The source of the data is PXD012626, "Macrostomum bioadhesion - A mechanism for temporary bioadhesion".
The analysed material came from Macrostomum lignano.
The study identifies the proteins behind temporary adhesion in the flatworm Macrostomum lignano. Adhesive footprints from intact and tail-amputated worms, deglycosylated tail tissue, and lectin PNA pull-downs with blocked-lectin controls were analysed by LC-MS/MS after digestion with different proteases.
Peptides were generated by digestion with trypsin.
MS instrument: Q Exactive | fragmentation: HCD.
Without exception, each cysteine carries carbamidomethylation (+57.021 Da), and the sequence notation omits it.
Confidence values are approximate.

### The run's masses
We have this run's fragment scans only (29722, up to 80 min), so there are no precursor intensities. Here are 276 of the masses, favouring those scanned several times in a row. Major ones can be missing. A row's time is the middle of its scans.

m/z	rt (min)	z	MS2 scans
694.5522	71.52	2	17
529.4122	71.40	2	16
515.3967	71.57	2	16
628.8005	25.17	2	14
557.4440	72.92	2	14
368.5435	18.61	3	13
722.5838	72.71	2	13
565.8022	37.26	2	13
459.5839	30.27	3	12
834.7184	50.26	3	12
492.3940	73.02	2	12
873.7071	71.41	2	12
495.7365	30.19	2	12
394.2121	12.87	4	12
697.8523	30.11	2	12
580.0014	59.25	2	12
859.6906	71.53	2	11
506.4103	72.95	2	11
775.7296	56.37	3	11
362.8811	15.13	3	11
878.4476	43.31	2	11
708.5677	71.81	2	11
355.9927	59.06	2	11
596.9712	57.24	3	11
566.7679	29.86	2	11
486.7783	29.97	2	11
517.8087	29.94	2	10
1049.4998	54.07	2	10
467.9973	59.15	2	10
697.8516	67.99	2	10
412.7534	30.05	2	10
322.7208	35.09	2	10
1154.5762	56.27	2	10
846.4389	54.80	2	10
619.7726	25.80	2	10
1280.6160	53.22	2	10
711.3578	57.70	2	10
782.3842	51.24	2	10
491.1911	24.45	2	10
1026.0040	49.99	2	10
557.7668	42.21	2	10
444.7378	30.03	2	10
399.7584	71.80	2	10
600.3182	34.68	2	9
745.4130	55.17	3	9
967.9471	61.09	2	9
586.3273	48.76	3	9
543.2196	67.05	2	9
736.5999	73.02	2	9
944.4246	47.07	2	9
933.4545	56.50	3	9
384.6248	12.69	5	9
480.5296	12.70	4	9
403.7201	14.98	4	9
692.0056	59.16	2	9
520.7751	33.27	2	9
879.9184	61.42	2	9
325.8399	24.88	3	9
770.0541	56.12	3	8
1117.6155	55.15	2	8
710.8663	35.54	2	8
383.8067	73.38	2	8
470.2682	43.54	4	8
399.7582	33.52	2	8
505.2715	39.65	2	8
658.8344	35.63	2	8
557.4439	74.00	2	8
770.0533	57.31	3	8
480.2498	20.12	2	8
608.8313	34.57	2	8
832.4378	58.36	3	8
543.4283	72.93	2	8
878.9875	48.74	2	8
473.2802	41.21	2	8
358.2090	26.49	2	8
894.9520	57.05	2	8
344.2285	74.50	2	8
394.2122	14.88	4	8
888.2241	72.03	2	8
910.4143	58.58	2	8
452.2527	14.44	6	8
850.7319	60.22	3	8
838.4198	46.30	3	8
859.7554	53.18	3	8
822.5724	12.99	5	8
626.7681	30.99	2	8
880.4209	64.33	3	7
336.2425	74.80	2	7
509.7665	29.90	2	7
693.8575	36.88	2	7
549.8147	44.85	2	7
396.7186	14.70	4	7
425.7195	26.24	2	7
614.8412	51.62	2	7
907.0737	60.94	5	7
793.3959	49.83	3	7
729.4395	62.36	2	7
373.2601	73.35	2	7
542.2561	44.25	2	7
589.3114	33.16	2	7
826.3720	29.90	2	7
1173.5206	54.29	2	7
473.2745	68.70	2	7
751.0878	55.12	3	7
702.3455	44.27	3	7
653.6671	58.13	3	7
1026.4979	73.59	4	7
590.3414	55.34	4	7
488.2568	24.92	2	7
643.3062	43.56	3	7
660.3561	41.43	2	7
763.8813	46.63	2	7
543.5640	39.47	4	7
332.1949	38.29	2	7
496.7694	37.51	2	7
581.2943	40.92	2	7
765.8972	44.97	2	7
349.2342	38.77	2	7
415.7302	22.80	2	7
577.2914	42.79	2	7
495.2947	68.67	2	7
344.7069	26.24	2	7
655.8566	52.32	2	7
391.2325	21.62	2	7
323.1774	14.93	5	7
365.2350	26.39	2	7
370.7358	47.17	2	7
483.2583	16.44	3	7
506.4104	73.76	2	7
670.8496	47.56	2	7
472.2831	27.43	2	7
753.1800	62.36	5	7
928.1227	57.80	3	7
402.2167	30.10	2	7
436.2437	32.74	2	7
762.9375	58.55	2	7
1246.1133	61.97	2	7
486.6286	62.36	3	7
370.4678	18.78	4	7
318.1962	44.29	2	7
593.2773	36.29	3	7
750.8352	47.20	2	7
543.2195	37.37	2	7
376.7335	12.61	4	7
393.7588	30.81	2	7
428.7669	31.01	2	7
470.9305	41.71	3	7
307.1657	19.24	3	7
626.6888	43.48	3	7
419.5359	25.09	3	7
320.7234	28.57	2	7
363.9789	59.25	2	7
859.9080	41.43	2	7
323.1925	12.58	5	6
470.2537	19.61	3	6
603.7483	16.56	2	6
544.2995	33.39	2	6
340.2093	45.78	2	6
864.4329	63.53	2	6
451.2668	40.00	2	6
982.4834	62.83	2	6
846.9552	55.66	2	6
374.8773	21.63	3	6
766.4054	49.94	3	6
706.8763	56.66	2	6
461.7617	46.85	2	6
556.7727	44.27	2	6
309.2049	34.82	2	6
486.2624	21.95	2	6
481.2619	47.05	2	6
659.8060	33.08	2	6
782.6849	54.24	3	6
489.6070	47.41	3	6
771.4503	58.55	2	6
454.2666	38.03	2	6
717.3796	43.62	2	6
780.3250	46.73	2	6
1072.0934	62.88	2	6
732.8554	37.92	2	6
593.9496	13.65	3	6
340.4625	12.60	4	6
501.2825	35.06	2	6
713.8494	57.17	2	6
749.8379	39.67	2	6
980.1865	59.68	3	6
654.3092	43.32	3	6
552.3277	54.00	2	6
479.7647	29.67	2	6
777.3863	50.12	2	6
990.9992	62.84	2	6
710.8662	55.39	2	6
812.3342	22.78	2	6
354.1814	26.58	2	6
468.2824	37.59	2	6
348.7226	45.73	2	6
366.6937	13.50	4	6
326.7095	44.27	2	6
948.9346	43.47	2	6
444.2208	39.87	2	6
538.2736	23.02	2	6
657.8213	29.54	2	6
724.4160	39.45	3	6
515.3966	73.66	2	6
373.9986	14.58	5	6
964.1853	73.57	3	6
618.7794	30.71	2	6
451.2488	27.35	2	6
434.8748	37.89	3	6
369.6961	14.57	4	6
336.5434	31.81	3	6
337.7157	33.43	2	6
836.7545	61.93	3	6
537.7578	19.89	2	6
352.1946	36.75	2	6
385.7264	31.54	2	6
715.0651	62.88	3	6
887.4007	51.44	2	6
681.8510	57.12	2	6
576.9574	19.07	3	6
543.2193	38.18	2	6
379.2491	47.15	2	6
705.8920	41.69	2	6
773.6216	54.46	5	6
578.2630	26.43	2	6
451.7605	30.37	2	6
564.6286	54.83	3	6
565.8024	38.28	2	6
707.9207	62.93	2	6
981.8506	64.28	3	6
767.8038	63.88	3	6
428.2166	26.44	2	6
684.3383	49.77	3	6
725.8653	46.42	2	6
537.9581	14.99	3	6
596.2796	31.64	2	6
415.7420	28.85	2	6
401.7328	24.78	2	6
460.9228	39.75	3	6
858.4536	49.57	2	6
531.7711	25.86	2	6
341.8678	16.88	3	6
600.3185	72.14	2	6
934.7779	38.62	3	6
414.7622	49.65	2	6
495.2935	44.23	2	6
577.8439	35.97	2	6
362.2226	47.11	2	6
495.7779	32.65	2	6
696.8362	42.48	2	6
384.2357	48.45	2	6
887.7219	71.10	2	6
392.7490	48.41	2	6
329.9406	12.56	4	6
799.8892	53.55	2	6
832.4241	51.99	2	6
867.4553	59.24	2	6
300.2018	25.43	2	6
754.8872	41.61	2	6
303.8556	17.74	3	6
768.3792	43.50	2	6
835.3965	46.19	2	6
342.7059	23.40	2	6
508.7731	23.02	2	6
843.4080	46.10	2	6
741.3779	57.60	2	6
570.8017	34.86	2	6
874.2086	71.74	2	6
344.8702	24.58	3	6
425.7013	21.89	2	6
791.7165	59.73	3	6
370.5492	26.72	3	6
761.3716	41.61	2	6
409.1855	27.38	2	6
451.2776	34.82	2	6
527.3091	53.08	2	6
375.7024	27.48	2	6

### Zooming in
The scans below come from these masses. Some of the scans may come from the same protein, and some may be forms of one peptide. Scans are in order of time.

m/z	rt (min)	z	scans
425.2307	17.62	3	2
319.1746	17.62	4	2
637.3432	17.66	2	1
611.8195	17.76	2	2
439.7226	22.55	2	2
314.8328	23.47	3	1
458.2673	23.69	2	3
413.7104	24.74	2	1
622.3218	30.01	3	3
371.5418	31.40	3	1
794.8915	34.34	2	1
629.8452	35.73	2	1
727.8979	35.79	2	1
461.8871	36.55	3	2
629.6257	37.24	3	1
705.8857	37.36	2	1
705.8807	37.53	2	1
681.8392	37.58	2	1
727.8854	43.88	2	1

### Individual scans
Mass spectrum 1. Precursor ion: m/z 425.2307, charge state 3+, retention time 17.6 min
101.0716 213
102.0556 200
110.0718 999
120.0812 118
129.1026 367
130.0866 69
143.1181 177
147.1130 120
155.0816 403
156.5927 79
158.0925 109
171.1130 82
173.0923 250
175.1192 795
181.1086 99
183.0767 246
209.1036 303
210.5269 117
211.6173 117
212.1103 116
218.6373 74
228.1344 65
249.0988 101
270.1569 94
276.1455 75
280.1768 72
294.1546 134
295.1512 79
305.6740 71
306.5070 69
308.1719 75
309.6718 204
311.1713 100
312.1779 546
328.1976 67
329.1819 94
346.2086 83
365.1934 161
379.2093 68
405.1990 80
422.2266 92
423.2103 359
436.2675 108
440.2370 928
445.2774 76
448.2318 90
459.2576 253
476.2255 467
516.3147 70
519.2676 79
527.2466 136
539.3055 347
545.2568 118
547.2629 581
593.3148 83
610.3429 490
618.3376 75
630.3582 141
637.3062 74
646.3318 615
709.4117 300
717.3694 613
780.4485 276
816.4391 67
Leading candidate: EAGVHAVAVQHR - high, 99%
Source protein: Calponin-homology (CH) domain-containing protein (A0A1I8ITU4)
Ion assignments: 101.0716 (imm. Q), 102.0556 (a1+), 110.0718 (imm. H), 143.1181 (internal-AV-CO), 156.5927 (y2++), 158.0925 (y1-NH3+), 171.1130 (internal-AV), 173.0923 (a2+), 175.1192 (y1+), 181.1086 (internal-HA-CO), 183.0767 (b2-H2O+), 209.1036 (internal-HA), 212.1103 (y3-NH3++), 228.1344 (internal-VQ), 270.1569 (y4++), 294.1546 (internal-GVH), 295.1512 (y2-NH3+), 305.6740 (y5++), 308.1719 (internal-VHA), 312.1779 (y2+), 365.1934 (internal-VQH), 379.2093 (internal-HAVA), 422.2266 (y3-H2O+), 423.2103 (y3-NH3+), 440.2370 (y3+), 459.2576 (y8++), 476.2255 (b5-H2O+), 539.3055 (y4+), 547.2629 (b6-H2O+), 593.3148 (y5-NH3+), 610.3429 (y5+), 646.3318 (b7-H2O+), 709.4117 (y6+), 717.3694 (b8-H2O+), 780.4485 (y7+), 816.4391 (b9-H2O+)

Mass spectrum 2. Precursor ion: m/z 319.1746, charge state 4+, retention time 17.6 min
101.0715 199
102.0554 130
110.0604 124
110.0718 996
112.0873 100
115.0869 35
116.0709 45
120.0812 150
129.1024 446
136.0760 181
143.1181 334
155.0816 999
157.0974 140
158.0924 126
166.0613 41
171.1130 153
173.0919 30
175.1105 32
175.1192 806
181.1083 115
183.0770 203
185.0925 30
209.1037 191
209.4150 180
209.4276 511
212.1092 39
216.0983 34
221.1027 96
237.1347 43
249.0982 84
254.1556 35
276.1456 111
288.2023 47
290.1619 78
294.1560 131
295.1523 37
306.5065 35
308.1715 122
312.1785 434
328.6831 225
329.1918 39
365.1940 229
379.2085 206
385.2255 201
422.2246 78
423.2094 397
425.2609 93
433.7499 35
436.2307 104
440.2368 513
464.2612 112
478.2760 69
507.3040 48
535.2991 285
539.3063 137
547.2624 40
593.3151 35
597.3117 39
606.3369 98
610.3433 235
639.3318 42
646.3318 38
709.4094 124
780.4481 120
The same neutral mass as scan 1, at another charge and at about the same time. Shared peaks include scan 1's y1+, y2+, y3+, y4+, y5+, y6+ and y7+.
Leading candidate: EAGVHAVAVQHR - high, 99%
Source protein: Calponin-homology (CH) domain-containing protein (A0A1I8ITU4)
Ion assignments: 101.0715 (imm. Q), 102.0554 (a1+), 110.0718 (imm. H), 112.0873 (imm. R-NH3), 129.1024 (internal-GV-CO), 143.1181 (internal-AV-CO), 157.0974 (internal-GV), 158.0924 (y1-NH3+), 171.1130 (internal-AV), 173.0919 (a2+), 175.1192 (y1+), 181.1083 (internal-HA-CO), 183.0770 (b2-H2O+), 209.1037 (internal-HA), 212.1092 (y3-NH3++), 237.1347 (internal-VH), 294.1560 (internal-GVH), 295.1523 (y2-NH3+), 306.5065 (y8+++), 308.1715 (internal-VHA), 312.1785 (y2+), 365.1940 (internal-VQH), 379.2085 (internal-HAVA), 422.2246 (y3-H2O+), 423.2094 (y3-NH3+), 436.2307 (internal-AVQH), 440.2368 (y3+), 539.3063 (y4+), 547.2624 (b6-H2O+), 593.3151 (y5-NH3+), 610.3433 (y5+), 646.3318 (b7-H2O+), 709.4094 (y6+), 780.4481 (y7+)

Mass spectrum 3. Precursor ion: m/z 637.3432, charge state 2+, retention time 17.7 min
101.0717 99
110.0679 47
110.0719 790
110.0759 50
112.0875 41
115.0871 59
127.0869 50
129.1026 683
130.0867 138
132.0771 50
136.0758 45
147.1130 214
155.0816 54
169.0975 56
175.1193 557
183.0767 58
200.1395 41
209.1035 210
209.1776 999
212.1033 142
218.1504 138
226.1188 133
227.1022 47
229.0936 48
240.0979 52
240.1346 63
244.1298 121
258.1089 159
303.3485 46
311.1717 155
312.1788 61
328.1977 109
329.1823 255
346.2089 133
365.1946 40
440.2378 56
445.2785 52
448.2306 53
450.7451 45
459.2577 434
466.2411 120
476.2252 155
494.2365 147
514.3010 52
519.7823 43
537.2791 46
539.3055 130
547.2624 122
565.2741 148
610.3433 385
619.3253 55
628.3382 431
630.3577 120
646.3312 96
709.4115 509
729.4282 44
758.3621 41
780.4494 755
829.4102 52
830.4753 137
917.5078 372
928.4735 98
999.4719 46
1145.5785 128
The same neutral mass as scan 1, in a different charge state and at about the same time. The peaks in common include that scan's y1+, y2+, y3+, y4+, y5+, y6+, y7+ and y8++.
Leading candidate: EAGVHAVAVQHR - high, 99%
Source protein: Calponin-homology (CH) domain-containing protein (A0A1I8ITU4)
Ion assignments: 101.0717 (imm. Q), 110.0719 (imm. H), 112.0875 (imm. R-NH3), 175.1193 (y1+), 183.0767 (b2-H2O+), 209.1035 (internal-HA), 240.0979 (b3-H2O+), 258.1089 (b3+), 312.1788 (y2+), 365.1946 (internal-VQH), 440.2378 (y3+), 450.7451 (y8-NH3++), 459.2577 (y8++), 466.2411 (a5+), 476.2252 (b5-H2O+), 494.2365 (b5+), 537.2791 (a6+), 539.3055 (y4+), 547.2624 (b6-H2O+), 565.2741 (b6+), 610.3433 (y5+), 628.3382 (parent-H2O++), 646.3312 (b7-H2O+), 709.4115 (y6+), 780.4494 (y7+), 917.5078 (y8+)

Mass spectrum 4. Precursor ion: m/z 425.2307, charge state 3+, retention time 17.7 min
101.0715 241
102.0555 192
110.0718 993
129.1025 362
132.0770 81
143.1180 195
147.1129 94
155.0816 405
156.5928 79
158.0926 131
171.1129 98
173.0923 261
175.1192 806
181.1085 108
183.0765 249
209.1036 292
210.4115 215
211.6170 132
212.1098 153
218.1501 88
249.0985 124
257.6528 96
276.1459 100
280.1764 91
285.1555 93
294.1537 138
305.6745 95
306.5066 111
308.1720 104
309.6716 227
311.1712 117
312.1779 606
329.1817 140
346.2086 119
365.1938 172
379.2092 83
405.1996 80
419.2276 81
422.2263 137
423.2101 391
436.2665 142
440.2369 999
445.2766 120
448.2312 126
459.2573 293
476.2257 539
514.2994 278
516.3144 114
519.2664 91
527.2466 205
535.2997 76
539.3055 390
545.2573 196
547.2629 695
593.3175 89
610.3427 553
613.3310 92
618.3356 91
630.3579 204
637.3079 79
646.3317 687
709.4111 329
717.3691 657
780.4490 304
The same precursor as scan 1 and at about the same time. The peaks in common include scan 1's y2++, y3+, y4+, y5+, y5++, y6+, y7+ and y8++.
Leading candidate: EAGVHAVAVQHR - high, 99%
Source protein: Calponin-homology (CH) domain-containing protein (A0A1I8ITU4)
Ion assignments: 101.0715 (imm. Q), 102.0555 (a1+), 110.0718 (imm. H), 143.1180 (internal-AV-CO), 156.5928 (y2++), 158.0926 (y1-NH3+), 171.1129 (internal-AV), 173.0923 (a2+), 175.1192 (y1+), 181.1085 (internal-HA-CO), 183.0765 (b2-H2O+), 209.1036 (internal-HA), 212.1098 (y3-NH3++), 294.1537 (internal-GVH), 305.6745 (y5++), 308.1720 (internal-VHA), 312.1779 (y2+), 365.1938 (internal-VQH), 379.2092 (internal-HAVA), 419.2276 (parent-H2O+++), 422.2263 (y3-H2O+), 423.2101 (y3-NH3+), 440.2369 (y3+), 459.2573 (y8++), 476.2257 (b5-H2O+), 539.3055 (y4+), 547.2629 (b6-H2O+), 593.3175 (y5-NH3+), 610.3427 (y5+), 646.3317 (b7-H2O+), 709.4111 (y6+), 717.3691 (b8-H2O+), 780.4490 (y7+)

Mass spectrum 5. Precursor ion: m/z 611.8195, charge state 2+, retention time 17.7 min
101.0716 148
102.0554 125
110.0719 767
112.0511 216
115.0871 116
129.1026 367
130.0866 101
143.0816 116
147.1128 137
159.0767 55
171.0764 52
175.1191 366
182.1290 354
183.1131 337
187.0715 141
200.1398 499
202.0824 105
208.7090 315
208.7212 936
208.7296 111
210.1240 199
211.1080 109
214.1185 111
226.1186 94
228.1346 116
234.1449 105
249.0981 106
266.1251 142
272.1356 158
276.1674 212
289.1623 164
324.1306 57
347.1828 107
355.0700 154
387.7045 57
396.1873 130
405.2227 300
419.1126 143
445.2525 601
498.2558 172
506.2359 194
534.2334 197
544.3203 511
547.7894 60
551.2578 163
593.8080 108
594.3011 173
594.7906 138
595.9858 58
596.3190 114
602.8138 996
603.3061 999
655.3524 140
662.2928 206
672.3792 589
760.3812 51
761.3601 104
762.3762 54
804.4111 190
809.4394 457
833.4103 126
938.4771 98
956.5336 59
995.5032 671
Leading candidate: QVGEHQVGVNR - high, 99%
Source protein: Calponin-homology (CH) domain-containing protein (A0A1I8ITU4)
Ion assignments: 101.0716 (a1+), 102.0554 (imm. E), 110.0719 (imm. H), 159.0767 (internal-GE-CO), 175.1191 (y1+), 187.0715 (internal-GE), 200.1398 (a2+), 210.1240 (b2-H2O+), 211.1080 (b2-NH3+), 214.1185 (internal-VN), 228.1346 (b2+), 266.1251 (internal-HQ), 272.1356 (y2-NH3+), 289.1623 (y2+), 324.1306 (internal-GEH), 396.1873 (b4-H2O+), 405.2227 (y7++), 445.2525 (y4+), 498.2558 (y9++), 534.2334 (b5-NH3+), 544.3203 (y5+), 547.7894 (y10++), 551.2578 (b5+), 602.8138 (parent-H2O++), 603.3061 (parent-NH3++), 655.3524 (y6-NH3+), 662.2928 (b6-NH3+), 672.3792 (y6+), 760.3812 (b7-H2O+), 761.3601 (b7-NH3+), 809.4394 (y7+), 938.4771 (y8+), 995.5032 (y9+)

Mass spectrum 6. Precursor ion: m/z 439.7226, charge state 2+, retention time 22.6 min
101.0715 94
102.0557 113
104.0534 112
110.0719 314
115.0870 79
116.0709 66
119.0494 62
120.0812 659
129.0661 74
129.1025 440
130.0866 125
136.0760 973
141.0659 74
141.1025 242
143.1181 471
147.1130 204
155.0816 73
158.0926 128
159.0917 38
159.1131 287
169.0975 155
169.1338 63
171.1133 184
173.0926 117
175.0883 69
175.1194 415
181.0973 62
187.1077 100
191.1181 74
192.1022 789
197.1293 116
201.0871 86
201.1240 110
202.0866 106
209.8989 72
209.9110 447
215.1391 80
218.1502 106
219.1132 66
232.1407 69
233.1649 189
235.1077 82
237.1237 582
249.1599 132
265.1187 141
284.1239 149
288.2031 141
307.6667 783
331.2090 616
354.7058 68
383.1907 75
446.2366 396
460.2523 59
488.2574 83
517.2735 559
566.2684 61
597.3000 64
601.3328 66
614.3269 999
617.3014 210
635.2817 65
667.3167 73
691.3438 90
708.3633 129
Leading candidate: YTPADVGR - high, 99%
Source protein: Calponin-homology (CH) domain-containing protein (A0A1I8ITU4)
Ion assignments: 136.0760 (imm. Y), 141.1025 (internal-PA-CO), 158.0926 (y1-NH3+), 169.0975 (internal-PA), 175.1194 (y1+), 232.1407 (y2+), 237.1237 (a2+), 265.1187 (b2+), 284.1239 (internal-PAD), 307.6667 (y6++), 331.2090 (y3+), 383.1907 (internal-PADV), 446.2366 (y4+), 517.2735 (y5+), 597.3000 (y6-NH3+), 614.3269 (y6+)

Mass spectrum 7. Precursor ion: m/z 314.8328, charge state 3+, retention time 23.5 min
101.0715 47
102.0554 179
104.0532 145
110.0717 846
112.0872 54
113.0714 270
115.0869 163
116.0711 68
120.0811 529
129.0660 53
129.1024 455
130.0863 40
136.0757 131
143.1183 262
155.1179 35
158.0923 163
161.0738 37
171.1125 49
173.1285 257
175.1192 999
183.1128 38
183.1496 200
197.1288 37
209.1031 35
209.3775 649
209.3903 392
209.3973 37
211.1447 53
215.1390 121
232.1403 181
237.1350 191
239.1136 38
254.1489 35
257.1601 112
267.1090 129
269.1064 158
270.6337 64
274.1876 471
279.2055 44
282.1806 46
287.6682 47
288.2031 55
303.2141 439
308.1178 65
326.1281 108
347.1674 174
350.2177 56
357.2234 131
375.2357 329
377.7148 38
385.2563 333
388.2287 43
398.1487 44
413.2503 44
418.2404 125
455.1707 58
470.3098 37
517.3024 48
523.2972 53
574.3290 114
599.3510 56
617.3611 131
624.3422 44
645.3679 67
Leading candidate: GMHELTVR - high, 98%
Source protein: Calponin-homology (CH) domain-containing protein (A0A1I8ITU4)
Ion assignments: 102.0554 (imm. E), 104.0532 (imm. M), 110.0717 (imm. H), 112.0872 (imm. R-NH3), 158.0923 (y1-NH3+), 161.0738 (a2+), 175.1192 (y1+), 257.1601 (y2-NH3+), 274.1876 (y2+), 308.1178 (b3-H2O+), 326.1281 (b3+), 357.2234 (y3-H2O+), 375.2357 (y3+), 377.7148 (y6++), 398.1487 (internal-MHE), 455.1707 (b4+), 470.3098 (y4-H2O+), 599.3510 (y5-H2O+), 617.3611 (y5+)

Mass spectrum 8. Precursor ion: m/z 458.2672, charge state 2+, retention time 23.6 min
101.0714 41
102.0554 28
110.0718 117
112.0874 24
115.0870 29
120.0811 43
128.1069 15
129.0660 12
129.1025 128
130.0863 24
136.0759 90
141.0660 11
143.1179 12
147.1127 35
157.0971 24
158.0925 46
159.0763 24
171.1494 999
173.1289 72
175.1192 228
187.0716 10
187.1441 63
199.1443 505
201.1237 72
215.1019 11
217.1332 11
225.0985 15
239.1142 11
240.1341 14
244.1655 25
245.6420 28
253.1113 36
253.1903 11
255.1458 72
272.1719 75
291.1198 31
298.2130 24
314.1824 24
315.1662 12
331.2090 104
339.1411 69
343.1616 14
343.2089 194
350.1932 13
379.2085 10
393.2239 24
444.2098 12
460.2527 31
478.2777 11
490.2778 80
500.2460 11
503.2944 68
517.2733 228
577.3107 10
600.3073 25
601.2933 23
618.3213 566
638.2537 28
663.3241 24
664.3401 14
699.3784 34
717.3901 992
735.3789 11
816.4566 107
Leading candidate: VVVTGEGVR - high, 99%
Source protein: Calponin-homology (CH) domain-containing protein (A0A1I8ITU4)
Ion assignments: 102.0554 (imm. E), 112.0874 (imm. R-NH3), 129.1025 (internal-GV-CO), 141.0660 (internal-TG-H2O), 157.0971 (internal-GV), 158.0925 (y1-NH3+), 159.0763 (internal-TG), 171.1494 (a2+), 173.1289 (internal-VT-CO), 175.1192 (y1+), 187.0716 (internal-GE), 199.1443 (b2+), 201.1237 (internal-VT), 298.2130 (b3+), 314.1824 (y3-NH3+), 331.2090 (y3+), 343.1616 (internal-GEGV), 350.1932 (y7-H2O++), 460.2527 (y4+), 500.2460 (y5-NH3+), 517.2733 (y5+), 600.3073 (y6-H2O+), 601.2933 (y6-NH3+), 618.3213 (y6+), 699.3784 (y7-H2O+), 717.3901 (y7+), 816.4566 (y8+)

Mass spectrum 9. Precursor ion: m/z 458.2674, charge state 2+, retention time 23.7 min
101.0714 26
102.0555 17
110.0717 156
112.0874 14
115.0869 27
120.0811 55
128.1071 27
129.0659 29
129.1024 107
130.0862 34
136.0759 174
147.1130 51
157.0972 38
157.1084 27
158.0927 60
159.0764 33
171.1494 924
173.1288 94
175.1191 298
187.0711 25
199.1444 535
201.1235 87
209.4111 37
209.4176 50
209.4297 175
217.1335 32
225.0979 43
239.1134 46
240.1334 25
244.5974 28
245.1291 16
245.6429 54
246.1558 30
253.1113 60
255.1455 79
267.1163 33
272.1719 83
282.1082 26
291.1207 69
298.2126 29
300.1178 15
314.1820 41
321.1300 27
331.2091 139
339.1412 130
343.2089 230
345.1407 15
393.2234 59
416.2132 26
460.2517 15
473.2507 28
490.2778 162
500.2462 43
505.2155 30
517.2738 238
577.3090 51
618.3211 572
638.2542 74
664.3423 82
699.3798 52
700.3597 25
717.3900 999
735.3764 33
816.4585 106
Same precursor as scan 8 and at about the same time. Shared peaks include that scan's b3+, y1+, y3+, y4+, y5+, y6+, y7+ and y8+.
Leading candidate: VVVTGEGVR - high, 99%
Source protein: Calponin-homology (CH) domain-containing protein (A0A1I8ITU4)
Ion assignments: 102.0555 (imm. E), 112.0874 (imm. R-NH3), 129.1024 (internal-GV-CO), 157.0972 (internal-GV), 157.1084 (y1-H2O+), 158.0927 (y1-NH3+), 159.0764 (internal-TG), 171.1494 (a2+), 173.1288 (internal-VT-CO), 175.1191 (y1+), 187.0711 (internal-GE), 199.1444 (b2+), 201.1235 (internal-VT), 298.2126 (b3+), 314.1820 (y3-NH3+), 331.2091 (y3+), 345.1407 (internal-TGEG), 460.2517 (y4+), 500.2462 (y5-NH3+), 517.2738 (y5+), 618.3211 (y6+), 699.3798 (y7-H2O+), 700.3597 (y7-NH3+), 717.3900 (y7+), 816.4585 (y8+)

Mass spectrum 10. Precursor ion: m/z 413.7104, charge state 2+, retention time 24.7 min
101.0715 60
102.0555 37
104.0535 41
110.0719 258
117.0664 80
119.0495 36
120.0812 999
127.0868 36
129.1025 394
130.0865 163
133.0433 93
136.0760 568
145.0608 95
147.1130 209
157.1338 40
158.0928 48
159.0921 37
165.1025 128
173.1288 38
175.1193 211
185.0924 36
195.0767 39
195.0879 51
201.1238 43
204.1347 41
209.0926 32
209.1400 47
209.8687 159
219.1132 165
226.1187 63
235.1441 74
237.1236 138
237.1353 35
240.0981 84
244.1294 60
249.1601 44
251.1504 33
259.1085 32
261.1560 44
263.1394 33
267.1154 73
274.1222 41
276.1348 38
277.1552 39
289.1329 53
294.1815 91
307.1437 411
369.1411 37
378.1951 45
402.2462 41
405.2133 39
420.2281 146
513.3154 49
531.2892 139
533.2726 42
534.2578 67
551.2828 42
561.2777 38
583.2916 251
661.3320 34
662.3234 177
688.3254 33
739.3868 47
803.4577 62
Leading candidate: SGVYLCK - high, 99%
Source protein: Calponin-homology (CH) domain-containing protein (A0A1I8ITU4)
Ion assignments: 117.0664 (a2+), 129.1025 (y1-H2O+), 130.0865 (y1-NH3+), 133.0433 (imm. C(cam)), 136.0760 (imm. Y), 145.0608 (b2+), 147.1130 (y1+), 226.1187 (b3-H2O+), 244.1294 (b3+), 289.1329 (y2-H2O+), 307.1437 (y2+), 420.2281 (y3+), 583.2916 (y4+), 739.3868 (y6+)

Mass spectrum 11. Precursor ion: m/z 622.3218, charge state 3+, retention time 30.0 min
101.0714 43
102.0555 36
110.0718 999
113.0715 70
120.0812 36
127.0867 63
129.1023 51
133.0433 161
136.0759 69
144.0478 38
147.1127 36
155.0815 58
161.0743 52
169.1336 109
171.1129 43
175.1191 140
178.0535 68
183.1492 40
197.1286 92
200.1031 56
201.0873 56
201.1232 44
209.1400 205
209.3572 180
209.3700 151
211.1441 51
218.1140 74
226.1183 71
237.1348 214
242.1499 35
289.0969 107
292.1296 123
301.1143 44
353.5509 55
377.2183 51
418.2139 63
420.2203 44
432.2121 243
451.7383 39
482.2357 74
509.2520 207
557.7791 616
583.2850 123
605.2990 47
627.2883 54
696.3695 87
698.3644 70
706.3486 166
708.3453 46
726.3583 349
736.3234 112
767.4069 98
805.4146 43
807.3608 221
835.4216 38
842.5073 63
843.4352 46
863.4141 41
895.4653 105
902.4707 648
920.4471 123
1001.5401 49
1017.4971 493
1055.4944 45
Leading candidate: HVTGSPFHVPVTGGGATSR isolated at M+1 - high, 99%
Source protein: Calponin-homology (CH) domain-containing protein (A0A1I8ITU4)
Ion assignments: 110.0718 (imm. H), 120.0812 (imm. F), 169.1336 (internal-VP-CO), 175.1191 (y1+), 197.1286 (internal-VP), 201.1232 (internal-VT), 209.1400 (a2+), 237.1348 (b2+), 432.2121 (b8++), 451.7383 (y10++), 482.2357 (b5+), 605.2990 (y7+), 698.3644 (a7+), 706.3486 (y8+), 708.3453 (b7-H2O+), 726.3583 (b7+), 805.4146 (y9+), 835.4216 (a8+), 863.4141 (b8+), 902.4707 (y10+), 1001.5401 (y11+)

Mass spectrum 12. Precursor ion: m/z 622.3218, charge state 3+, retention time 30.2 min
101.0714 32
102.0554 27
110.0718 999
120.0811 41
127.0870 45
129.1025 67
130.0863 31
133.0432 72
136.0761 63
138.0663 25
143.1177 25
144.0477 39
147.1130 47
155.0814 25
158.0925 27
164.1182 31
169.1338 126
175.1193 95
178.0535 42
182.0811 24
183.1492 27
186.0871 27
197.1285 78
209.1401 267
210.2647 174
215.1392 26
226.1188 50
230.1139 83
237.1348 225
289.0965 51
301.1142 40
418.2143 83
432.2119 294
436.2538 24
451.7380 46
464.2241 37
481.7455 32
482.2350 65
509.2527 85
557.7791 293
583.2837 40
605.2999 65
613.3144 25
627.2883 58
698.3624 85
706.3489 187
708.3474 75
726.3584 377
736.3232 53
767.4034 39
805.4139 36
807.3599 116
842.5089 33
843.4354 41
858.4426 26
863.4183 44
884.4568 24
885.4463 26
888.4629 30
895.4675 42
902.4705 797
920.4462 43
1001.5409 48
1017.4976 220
Leading candidate: HVTGSPFHVPVTGGGATSR isolated at M+1 - high, 99%
Source protein: Calponin-homology (CH) domain-containing protein (A0A1I8ITU4)
Ion assignments: 110.0718 (imm. H), 120.0811 (imm. F), 158.0925 (y1-NH3+), 169.1338 (internal-VP-CO), 175.1193 (y1+), 186.0871 (internal-GGA), 197.1285 (internal-VP), 209.1401 (a2+), 230.1139 (internal-GAT), 237.1348 (b2+), 432.2119 (b8++), 451.7380 (y10++), 464.2241 (b5-H2O+), 481.7455 (b9++), 482.2350 (b5+), 605.2999 (y7+), 698.3624 (a7+), 706.3489 (y8+), 708.3474 (b7-H2O+), 726.3584 (b7+), 805.4139 (y9+), 863.4183 (b8+), 884.4568 (y10-H2O+), 885.4463 (y10-NH3+), 902.4705 (y10+), 1001.5409 (y11+)

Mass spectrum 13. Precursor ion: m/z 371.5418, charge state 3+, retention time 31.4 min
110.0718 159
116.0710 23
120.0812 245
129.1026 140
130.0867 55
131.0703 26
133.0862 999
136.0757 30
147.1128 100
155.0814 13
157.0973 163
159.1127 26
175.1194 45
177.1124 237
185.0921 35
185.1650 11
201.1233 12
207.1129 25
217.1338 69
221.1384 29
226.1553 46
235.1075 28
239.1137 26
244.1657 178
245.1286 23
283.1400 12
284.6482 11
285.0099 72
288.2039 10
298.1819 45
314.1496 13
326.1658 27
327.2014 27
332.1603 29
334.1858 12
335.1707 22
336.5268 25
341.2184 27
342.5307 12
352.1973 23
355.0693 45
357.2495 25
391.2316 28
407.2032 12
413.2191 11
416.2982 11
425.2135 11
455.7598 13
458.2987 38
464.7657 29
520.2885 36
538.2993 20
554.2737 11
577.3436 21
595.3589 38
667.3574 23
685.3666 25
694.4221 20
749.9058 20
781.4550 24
Leading candidate: SPFSVHTLPK - high, 99%
Source protein: Calponin-homology (CH) domain-containing protein (A0A1I8ITU4)
Ion assignments: 110.0718 (imm. H), 120.0812 (imm. F), 129.1026 (y1-H2O+), 130.0867 (y1-NH3+), 147.1128 (y1+), 157.0973 (a2+), 185.0921 (b2+), 221.1384 (y4-NH3++), 226.1553 (y2-H2O+), 244.1657 (y2+), 298.1819 (y5++), 314.1496 (b3-H2O+), 332.1603 (b3+), 334.1858 (internal-HTL-H2O), 342.5307 (y9+++), 352.1973 (internal-HTL), 357.2495 (y3+), 391.2316 (y7++), 425.2135 (internal-SVHT), 455.7598 (y8-H2O++), 458.2987 (y4+), 464.7657 (y8++), 577.3436 (y5-H2O+), 595.3589 (y5+), 694.4221 (y6+), 781.4550 (y7+)

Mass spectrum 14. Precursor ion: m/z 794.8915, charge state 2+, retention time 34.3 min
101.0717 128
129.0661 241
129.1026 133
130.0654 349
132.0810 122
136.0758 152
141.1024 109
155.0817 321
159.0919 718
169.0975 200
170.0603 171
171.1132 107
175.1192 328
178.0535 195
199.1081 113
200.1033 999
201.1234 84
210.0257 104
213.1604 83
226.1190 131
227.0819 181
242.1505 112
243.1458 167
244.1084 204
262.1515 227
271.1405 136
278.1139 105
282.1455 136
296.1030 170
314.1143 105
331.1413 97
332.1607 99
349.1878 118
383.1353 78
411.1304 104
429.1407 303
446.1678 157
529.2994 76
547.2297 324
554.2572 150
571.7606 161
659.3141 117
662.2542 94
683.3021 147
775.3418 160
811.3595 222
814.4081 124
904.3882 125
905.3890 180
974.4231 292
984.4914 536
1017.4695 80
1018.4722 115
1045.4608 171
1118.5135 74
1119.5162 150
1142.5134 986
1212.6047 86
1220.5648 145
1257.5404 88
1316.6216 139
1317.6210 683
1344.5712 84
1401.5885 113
Leading candidate: YGGVEVPESPYHVR - low, 50%
Source protein: Calponin-homology (CH) domain-containing protein (A0A1I8ITU4), if the peptide is right
Ion assignments: 136.0758 (imm. Y), 175.1192 (y1+), 278.1139 (b3+), 984.4914 (y8+), 1212.6047 (y10+)

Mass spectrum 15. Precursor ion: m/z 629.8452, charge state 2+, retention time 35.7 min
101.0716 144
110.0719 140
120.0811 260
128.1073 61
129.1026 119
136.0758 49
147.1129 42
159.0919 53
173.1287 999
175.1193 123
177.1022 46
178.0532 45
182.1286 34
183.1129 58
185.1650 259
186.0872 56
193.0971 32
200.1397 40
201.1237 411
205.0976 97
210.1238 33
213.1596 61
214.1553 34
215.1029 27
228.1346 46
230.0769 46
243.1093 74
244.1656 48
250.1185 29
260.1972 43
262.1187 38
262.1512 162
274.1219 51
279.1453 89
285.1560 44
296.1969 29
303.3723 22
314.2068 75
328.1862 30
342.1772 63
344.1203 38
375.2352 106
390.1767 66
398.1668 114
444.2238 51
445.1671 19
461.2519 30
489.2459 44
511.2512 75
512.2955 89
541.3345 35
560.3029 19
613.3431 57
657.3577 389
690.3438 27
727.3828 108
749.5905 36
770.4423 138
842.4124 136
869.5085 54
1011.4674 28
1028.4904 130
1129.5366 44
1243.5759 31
Leading candidate: FGGQVIPNGEIK - high, 99%
Source protein: Calponin-homology (CH) domain-containing protein (A0A1I8ITU4)
Ion assignments: 101.0716 (imm. Q), 120.0811 (imm. F), 129.1026 (y1-H2O+), 147.1129 (y1+), 177.1022 (a2+), 205.0976 (b2+), 243.1093 (internal-GGQ), 260.1972 (y2+), 262.1187 (b3+), 285.1560 (internal-GQV), 342.1772 (internal-GGQV), 390.1767 (b4+), 398.1668 (internal-PNGE), 461.2519 (a5+), 489.2459 (b5+), 511.2512 (internal-PNGEI), 560.3029 (y5+), 657.3577 (y6+), 770.4423 (y7+), 869.5085 (y8+)

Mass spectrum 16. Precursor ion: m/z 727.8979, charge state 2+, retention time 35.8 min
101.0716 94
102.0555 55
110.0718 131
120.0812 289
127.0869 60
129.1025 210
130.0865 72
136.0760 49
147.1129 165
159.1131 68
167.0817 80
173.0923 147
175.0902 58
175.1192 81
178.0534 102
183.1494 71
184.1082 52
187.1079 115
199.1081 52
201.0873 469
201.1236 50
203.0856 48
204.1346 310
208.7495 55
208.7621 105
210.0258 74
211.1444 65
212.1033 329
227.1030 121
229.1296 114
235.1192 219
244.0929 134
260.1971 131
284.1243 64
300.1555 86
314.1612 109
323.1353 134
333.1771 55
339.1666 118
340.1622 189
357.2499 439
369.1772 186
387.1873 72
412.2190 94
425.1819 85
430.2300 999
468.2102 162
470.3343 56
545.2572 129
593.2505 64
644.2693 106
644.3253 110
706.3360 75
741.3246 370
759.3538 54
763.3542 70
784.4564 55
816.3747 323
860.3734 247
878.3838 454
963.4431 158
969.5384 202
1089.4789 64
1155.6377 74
Leading candidate: AEVSVGQANEIPLK - high, 99%
Source protein: Calponin-homology (CH) domain-containing protein (A0A1I8ITU4)
Ion assignments: 101.0716 (imm. Q), 102.0555 (imm. E), 129.1025 (y1-H2O+), 130.0865 (y1-NH3+), 147.1129 (y1+), 173.0923 (a2+), 201.0873 (b2+), 260.1971 (y2+), 300.1555 (b3+), 357.2499 (y3+), 369.1772 (b4-H2O+), 387.1873 (b4+), 470.3343 (y4+), 784.4564 (y7+), 969.5384 (y9+), 1155.6377 (y11+)
Probable co-eluting peptide: HPPCTLGDPNQFGDVDPEGK (3+, m/z 727.33): 204.1346 (y2+), 235.1192 (b2+), 333.1771 (y3+), 430.2300 (y4+), 545.2572 (y5+), 593.2505 (b5+), 644.3253 (y6+), 706.3360 (b6+), 759.3538 (y7+), 763.3542 (b7+), 816.3747 (y8+), 878.3838 (b8+), 963.4431 (y9+), 1089.4789 (b10+)

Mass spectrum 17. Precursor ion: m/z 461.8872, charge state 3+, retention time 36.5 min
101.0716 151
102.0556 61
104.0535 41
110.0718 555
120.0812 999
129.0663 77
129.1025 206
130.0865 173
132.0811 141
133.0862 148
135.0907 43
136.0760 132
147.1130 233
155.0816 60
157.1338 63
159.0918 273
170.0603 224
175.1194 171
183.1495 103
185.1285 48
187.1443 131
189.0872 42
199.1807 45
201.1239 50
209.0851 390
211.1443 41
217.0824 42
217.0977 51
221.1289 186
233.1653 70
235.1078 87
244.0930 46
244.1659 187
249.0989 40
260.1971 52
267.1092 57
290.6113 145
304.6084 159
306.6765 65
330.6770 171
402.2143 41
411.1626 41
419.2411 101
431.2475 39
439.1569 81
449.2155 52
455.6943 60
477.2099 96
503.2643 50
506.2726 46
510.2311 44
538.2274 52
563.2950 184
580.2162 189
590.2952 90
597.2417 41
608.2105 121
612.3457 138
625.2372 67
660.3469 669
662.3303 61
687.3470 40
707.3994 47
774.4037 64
Leading candidate: WGDEHVPGSPFR - high, 99%
Source protein: Calponin-homology (CH) domain-containing protein (A0A1I8ITU4)
Ion assignments: 102.0556 (imm. E), 110.0718 (imm. H), 120.0812 (imm. F), 159.0918 (imm. W), 175.1194 (y1+), 330.6770 (y6++), 402.2143 (y3-NH3+), 419.2411 (y3+), 439.1569 (internal-GDEH), 506.2726 (y4+), 563.2950 (y5+), 597.2417 (a5+), 625.2372 (b5+), 660.3469 (y6+)

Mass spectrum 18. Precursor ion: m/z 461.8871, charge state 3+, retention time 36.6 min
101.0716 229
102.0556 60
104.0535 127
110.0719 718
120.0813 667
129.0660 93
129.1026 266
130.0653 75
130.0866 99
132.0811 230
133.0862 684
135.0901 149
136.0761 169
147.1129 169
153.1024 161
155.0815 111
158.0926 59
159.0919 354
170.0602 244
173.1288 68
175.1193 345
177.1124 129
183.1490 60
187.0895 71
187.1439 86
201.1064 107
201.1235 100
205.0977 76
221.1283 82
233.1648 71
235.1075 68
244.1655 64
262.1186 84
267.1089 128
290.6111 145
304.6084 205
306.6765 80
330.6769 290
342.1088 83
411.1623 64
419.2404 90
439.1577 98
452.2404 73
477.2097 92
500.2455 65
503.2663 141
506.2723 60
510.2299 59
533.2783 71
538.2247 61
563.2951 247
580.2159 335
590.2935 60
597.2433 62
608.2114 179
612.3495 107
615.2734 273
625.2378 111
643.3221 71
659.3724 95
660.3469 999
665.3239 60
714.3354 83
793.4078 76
Same precursor as scan 17 and at about the same time. The peaks in common include scan 17's b5+, y1+, y3+, y4+, y5+, y6+ and y6++.
Leading candidate: WGDEHVPGSPFR - high, 99%
Source protein: Calponin-homology (CH) domain-containing protein (A0A1I8ITU4)
Ion assignments: 102.0556 (imm. E), 110.0719 (imm. H), 120.0813 (imm. F), 158.0926 (y1-NH3+), 159.0919 (imm. W), 175.1193 (y1+), 330.6769 (y6++), 419.2404 (y3+), 439.1577 (internal-GDEH), 506.2723 (y4+), 563.2951 (y5+), 597.2433 (a5+), 625.2378 (b5+), 643.3221 (y6-NH3+), 660.3469 (y6+)

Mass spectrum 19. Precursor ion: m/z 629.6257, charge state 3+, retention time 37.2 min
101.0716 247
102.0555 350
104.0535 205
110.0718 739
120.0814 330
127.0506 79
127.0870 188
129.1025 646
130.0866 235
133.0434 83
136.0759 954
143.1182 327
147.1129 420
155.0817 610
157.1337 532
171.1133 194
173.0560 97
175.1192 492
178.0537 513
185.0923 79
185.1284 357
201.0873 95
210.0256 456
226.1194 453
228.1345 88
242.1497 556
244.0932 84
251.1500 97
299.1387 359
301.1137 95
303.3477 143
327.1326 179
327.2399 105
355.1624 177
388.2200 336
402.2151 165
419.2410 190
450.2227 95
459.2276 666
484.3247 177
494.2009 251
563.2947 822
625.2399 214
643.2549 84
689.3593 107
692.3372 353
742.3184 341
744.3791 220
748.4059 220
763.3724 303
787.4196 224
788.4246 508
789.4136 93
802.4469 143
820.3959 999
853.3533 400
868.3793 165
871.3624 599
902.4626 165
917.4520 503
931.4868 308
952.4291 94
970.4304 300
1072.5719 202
Leading candidate: ETGSHMVEVPGAEGSPFR - fairly high, 90%
Source protein: Calponin-homology (CH) domain-containing protein (A0A1I8ITU4)
Ion assignments: 102.0555 (a1+), 104.0535 (imm. M), 110.0718 (imm. H), 120.0814 (imm. F), 127.0870 (internal-PG-CO), 155.0817 (internal-PG), 175.1192 (y1+), 185.0923 (internal-SP), 201.0873 (internal-AE), 226.1194 (internal-PGA), 355.1624 (internal-PGAE), 402.2151 (y3-NH3+), 419.2410 (y3+), 450.2227 (y9-H2O++), 459.2276 (y9++), 494.2009 (b5-H2O+), 563.2947 (y5+), 625.2399 (b6-H2O+), 643.2549 (b6+), 692.3372 (y6+), 742.3184 (b7+), 763.3724 (y7+), 820.3959 (y8+), 853.3533 (b8-H2O+), 871.3624 (b8+), 917.4520 (y9+), 952.4291 (b9-H2O+), 970.4304 (b9+)

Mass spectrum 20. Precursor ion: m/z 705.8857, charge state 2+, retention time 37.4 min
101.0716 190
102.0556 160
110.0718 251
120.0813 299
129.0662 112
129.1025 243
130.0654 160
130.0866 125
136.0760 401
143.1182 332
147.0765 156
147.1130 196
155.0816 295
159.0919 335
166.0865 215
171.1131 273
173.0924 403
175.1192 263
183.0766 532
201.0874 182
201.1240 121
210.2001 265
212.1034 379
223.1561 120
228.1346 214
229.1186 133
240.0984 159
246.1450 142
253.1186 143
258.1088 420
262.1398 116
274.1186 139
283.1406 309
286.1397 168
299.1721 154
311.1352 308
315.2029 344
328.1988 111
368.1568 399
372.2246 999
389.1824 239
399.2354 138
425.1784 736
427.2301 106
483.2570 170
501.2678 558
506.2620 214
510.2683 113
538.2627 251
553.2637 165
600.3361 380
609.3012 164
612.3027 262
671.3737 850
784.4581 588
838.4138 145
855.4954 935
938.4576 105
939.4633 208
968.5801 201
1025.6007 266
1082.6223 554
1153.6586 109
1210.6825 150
Leading candidate: EAGAGGLAIAVEGPAK - high, 99%
Source protein: Calponin-homology (CH) domain-containing protein (A0A1I8ITU4)
Ion assignments: 101.0716 (internal-AG-CO), 102.0556 (a1+), 129.0662 (internal-AG), 129.1025 (y1-H2O+), 130.0866 (y1-NH3+), 143.1182 (internal-GL-CO), 147.1130 (y1+), 155.0816 (internal-GP), 171.1131 (internal-GL), 173.0924 (a2+), 183.0766 (b2-H2O+), 201.0874 (b2+), 201.1240 (y2-NH3+), 228.1346 (internal-GGL), 229.1186 (internal-VE), 240.0984 (b3-H2O+), 258.1088 (b3+), 286.1397 (internal-VEG), 299.1721 (internal-AGGL), 311.1352 (b4-H2O+), 315.2029 (y3+), 368.1568 (b5-H2O+), 372.2246 (y4+), 425.1784 (b6-H2O+), 483.2570 (y5-H2O+), 501.2678 (y5+), 538.2627 (b7-H2O+), 600.3361 (y6+), 609.3012 (b8-H2O+), 671.3737 (y7+), 784.4581 (y8+), 855.4954 (y9+), 968.5801 (y10+), 1025.6007 (y11+), 1082.6223 (y12+), 1153.6586 (y13+), 1210.6825 (y14+)

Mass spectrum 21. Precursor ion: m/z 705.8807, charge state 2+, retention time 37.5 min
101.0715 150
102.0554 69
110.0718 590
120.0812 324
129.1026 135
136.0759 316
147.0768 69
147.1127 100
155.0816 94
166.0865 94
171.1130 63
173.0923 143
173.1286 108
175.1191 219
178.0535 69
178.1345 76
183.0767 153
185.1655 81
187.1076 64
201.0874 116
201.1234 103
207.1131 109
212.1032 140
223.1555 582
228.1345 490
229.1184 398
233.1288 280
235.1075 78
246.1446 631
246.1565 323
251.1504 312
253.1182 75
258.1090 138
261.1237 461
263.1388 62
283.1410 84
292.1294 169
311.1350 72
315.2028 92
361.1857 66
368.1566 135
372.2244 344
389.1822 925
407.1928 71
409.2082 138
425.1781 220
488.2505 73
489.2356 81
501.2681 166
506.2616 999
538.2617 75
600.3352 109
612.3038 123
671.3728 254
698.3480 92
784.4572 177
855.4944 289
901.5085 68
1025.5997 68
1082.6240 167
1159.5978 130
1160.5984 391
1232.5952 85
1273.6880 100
The same precursor as scan 20 and at about the same time. The peaks in common include that scan's y4+, y5+, y6+, y7+, y8+, y9+, y11+ and y12+.
Leading candidate: EAGAGGLAIAVEGPAK - high, 99%
Source protein: Calponin-homology (CH) domain-containing protein (A0A1I8ITU4)
Ion assignments: 102.0554 (a1+), 129.1026 (y1-H2O+), 147.1127 (y1+), 173.0923 (a2+), 183.0767 (b2-H2O+), 201.0874 (b2+), 201.1234 (y2-NH3+), 228.1345 (internal-GGL), 258.1090 (b3+), 311.1350 (b4-H2O+), 315.2028 (y3+), 368.1566 (b5-H2O+), 372.2244 (y4+), 425.1781 (b6-H2O+), 501.2681 (y5+), 538.2617 (b7-H2O+), 600.3352 (y6+), 671.3728 (y7+), 784.4572 (y8+), 855.4944 (y9+), 1025.5997 (y11+), 1082.6240 (y12+)

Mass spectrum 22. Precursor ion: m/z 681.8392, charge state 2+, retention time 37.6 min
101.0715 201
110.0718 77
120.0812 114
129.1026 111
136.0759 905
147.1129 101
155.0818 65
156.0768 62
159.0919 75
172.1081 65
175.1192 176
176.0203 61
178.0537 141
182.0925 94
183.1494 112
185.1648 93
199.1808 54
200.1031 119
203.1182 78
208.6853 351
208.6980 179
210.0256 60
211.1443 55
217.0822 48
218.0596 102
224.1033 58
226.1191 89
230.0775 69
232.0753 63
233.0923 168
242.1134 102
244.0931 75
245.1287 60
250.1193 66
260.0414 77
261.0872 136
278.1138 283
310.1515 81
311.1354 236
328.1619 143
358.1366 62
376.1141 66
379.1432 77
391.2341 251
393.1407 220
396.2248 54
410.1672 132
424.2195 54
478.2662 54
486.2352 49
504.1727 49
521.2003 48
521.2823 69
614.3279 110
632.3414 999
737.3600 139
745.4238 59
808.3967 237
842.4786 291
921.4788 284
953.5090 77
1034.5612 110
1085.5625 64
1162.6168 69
Leading candidate: YNDQPIPGSPFK - high, 99%
Source protein: Calponin-homology (CH) domain-containing protein (A0A1I8ITU4)
Ion assignments: 101.0715 (imm. Q), 120.0812 (imm. F), 129.1026 (y1-H2O+), 136.0759 (imm. Y), 147.1129 (y1+), 155.0818 (internal-PG), 183.1494 (internal-PI-CO), 211.1443 (internal-PI), 224.1033 (internal-PGS-H2O), 226.1191 (internal-QP), 230.0775 (internal-ND), 242.1134 (internal-PGS), 244.0931 (internal-DQ), 245.1287 (internal-PF), 250.1193 (a2+), 261.0872 (b2-NH3+), 278.1138 (b2+), 358.1366 (internal-NDQ), 376.1141 (b3-NH3+), 391.2341 (y3+), 393.1407 (b3+), 478.2662 (y4+), 486.2352 (internal-PGSPF), 504.1727 (b4-NH3+), 521.2003 (b4+), 614.3279 (y6-H2O+), 632.3414 (y6+), 745.4238 (y7+), 842.4786 (y8+), 953.5090 (y9-NH3+), 1085.5625 (y10+)

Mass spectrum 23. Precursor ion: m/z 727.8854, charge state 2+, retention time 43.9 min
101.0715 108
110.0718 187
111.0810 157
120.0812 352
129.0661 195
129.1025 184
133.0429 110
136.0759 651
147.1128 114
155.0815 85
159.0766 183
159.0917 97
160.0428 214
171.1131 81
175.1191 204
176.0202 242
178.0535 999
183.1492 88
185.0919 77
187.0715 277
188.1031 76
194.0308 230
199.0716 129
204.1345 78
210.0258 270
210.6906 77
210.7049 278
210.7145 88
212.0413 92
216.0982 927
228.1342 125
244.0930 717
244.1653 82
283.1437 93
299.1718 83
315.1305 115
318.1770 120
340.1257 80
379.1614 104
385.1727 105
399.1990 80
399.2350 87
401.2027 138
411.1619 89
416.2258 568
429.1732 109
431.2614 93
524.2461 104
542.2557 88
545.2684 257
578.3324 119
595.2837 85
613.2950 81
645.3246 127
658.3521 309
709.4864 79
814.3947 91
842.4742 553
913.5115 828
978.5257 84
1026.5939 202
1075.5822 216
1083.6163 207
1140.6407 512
Leading candidate: DAGAGGLALAIEGPSR - high, 99%
Source protein: Calponin-homology (CH) domain-containing protein (A0A1I8ITU4)
Ion assignments: 101.0715 (internal-AG-CO), 129.0661 (internal-AG), 155.0815 (internal-GP), 159.0766 (a2+), 171.1131 (internal-GL), 175.1191 (y1+), 185.0919 (internal-PS), 187.0715 (b2+), 216.0982 (a3+), 228.1342 (internal-GGL), 244.0930 (b3+), 299.1718 (internal-AGGL), 315.1305 (b4+), 399.1990 (y4-NH3+), 411.1619 (b6-H2O+), 416.2258 (y4+), 429.1732 (b6+), 524.2461 (b7-H2O+), 542.2557 (b7+), 545.2684 (y5+), 595.2837 (b8-H2O+), 613.2950 (b8+), 658.3521 (y6+), 842.4742 (y8+), 913.5115 (y9+), 1026.5939 (y10+), 1083.6163 (y11+), 1140.6407 (y12+)

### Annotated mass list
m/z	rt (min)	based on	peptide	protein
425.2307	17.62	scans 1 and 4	EAGVHAVAVQHR	Calponin-homology (CH) domain-containing protein (A0A1I8ITU4)
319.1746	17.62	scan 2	EAGVHAVAVQHR	Calponin-homology (CH) domain-containing protein (A0A1I8ITU4)
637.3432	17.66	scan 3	EAGVHAVAVQHR	Calponin-homology (CH) domain-containing protein (A0A1I8ITU4)
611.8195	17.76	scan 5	QVGEHQVGVNR	Calponin-homology (CH) domain-containing protein (A0A1I8ITU4)
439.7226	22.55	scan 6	YTPADVGR	Calponin-homology (CH) domain-containing protein (A0A1I8ITU4)
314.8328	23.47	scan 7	GMHELTVR	Calponin-homology (CH) domain-containing protein (A0A1I8ITU4)
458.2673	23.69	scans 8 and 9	VVVTGEGVR	Calponin-homology (CH) domain-containing protein (A0A1I8ITU4)
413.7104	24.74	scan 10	SGVYLCK	Calponin-homology (CH) domain-containing protein (A0A1I8ITU4)
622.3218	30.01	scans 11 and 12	HVTGSPFHVPVTGGGATSR isolated at M+1	Calponin-homology (CH) domain-containing protein (A0A1I8ITU4)
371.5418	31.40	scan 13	SPFSVHTLPK	Calponin-homology (CH) domain-containing protein (A0A1I8ITU4)
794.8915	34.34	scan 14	YGGVEVPESPYHVR (only a guess)	Calponin-homology (CH) domain-containing protein (A0A1I8ITU4), if the peptide is right
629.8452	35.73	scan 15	FGGQVIPNGEIK	Calponin-homology (CH) domain-containing protein (A0A1I8ITU4)
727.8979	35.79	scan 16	AEVSVGQANEIPLK	Calponin-homology (CH) domain-containing protein (A0A1I8ITU4)
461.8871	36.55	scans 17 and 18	WGDEHVPGSPFR	Calponin-homology (CH) domain-containing protein (A0A1I8ITU4)
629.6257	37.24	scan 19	ETGSHMVEVPGAEGSPFR	Calponin-homology (CH) domain-containing protein (A0A1I8ITU4)
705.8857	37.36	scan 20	EAGAGGLAIAVEGPAK	Calponin-homology (CH) domain-containing protein (A0A1I8ITU4)
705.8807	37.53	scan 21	EAGAGGLAIAVEGPAK	Calponin-homology (CH) domain-containing protein (A0A1I8ITU4)
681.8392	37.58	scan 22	YNDQPIPGSPFK	Calponin-homology (CH) domain-containing protein (A0A1I8ITU4)
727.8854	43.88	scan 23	DAGAGGLALAIEGPSR	Calponin-homology (CH) domain-containing protein (A0A1I8ITU4)

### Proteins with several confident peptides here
- Scans 1, 2, 3, 4, 5, 6, 7, 8, 9, 10, 11, 12, 13, 15, 16, 17, 18, 19, 20, 21, 22 and 23: 15 peptides of Calponin-homology (CH) domain-containing protein (A0A1I8ITU4). These scans cover residues 838-847, 853-861, 906-920, 1022-1033, 1147-1166, 1201-1216, 1269-1282, 1323-1333, 1516-1527, 1577-1592, 1627-1645, 1704-1721 and 1928-1939 of its 1943 residues. Scan 14 may belong here too.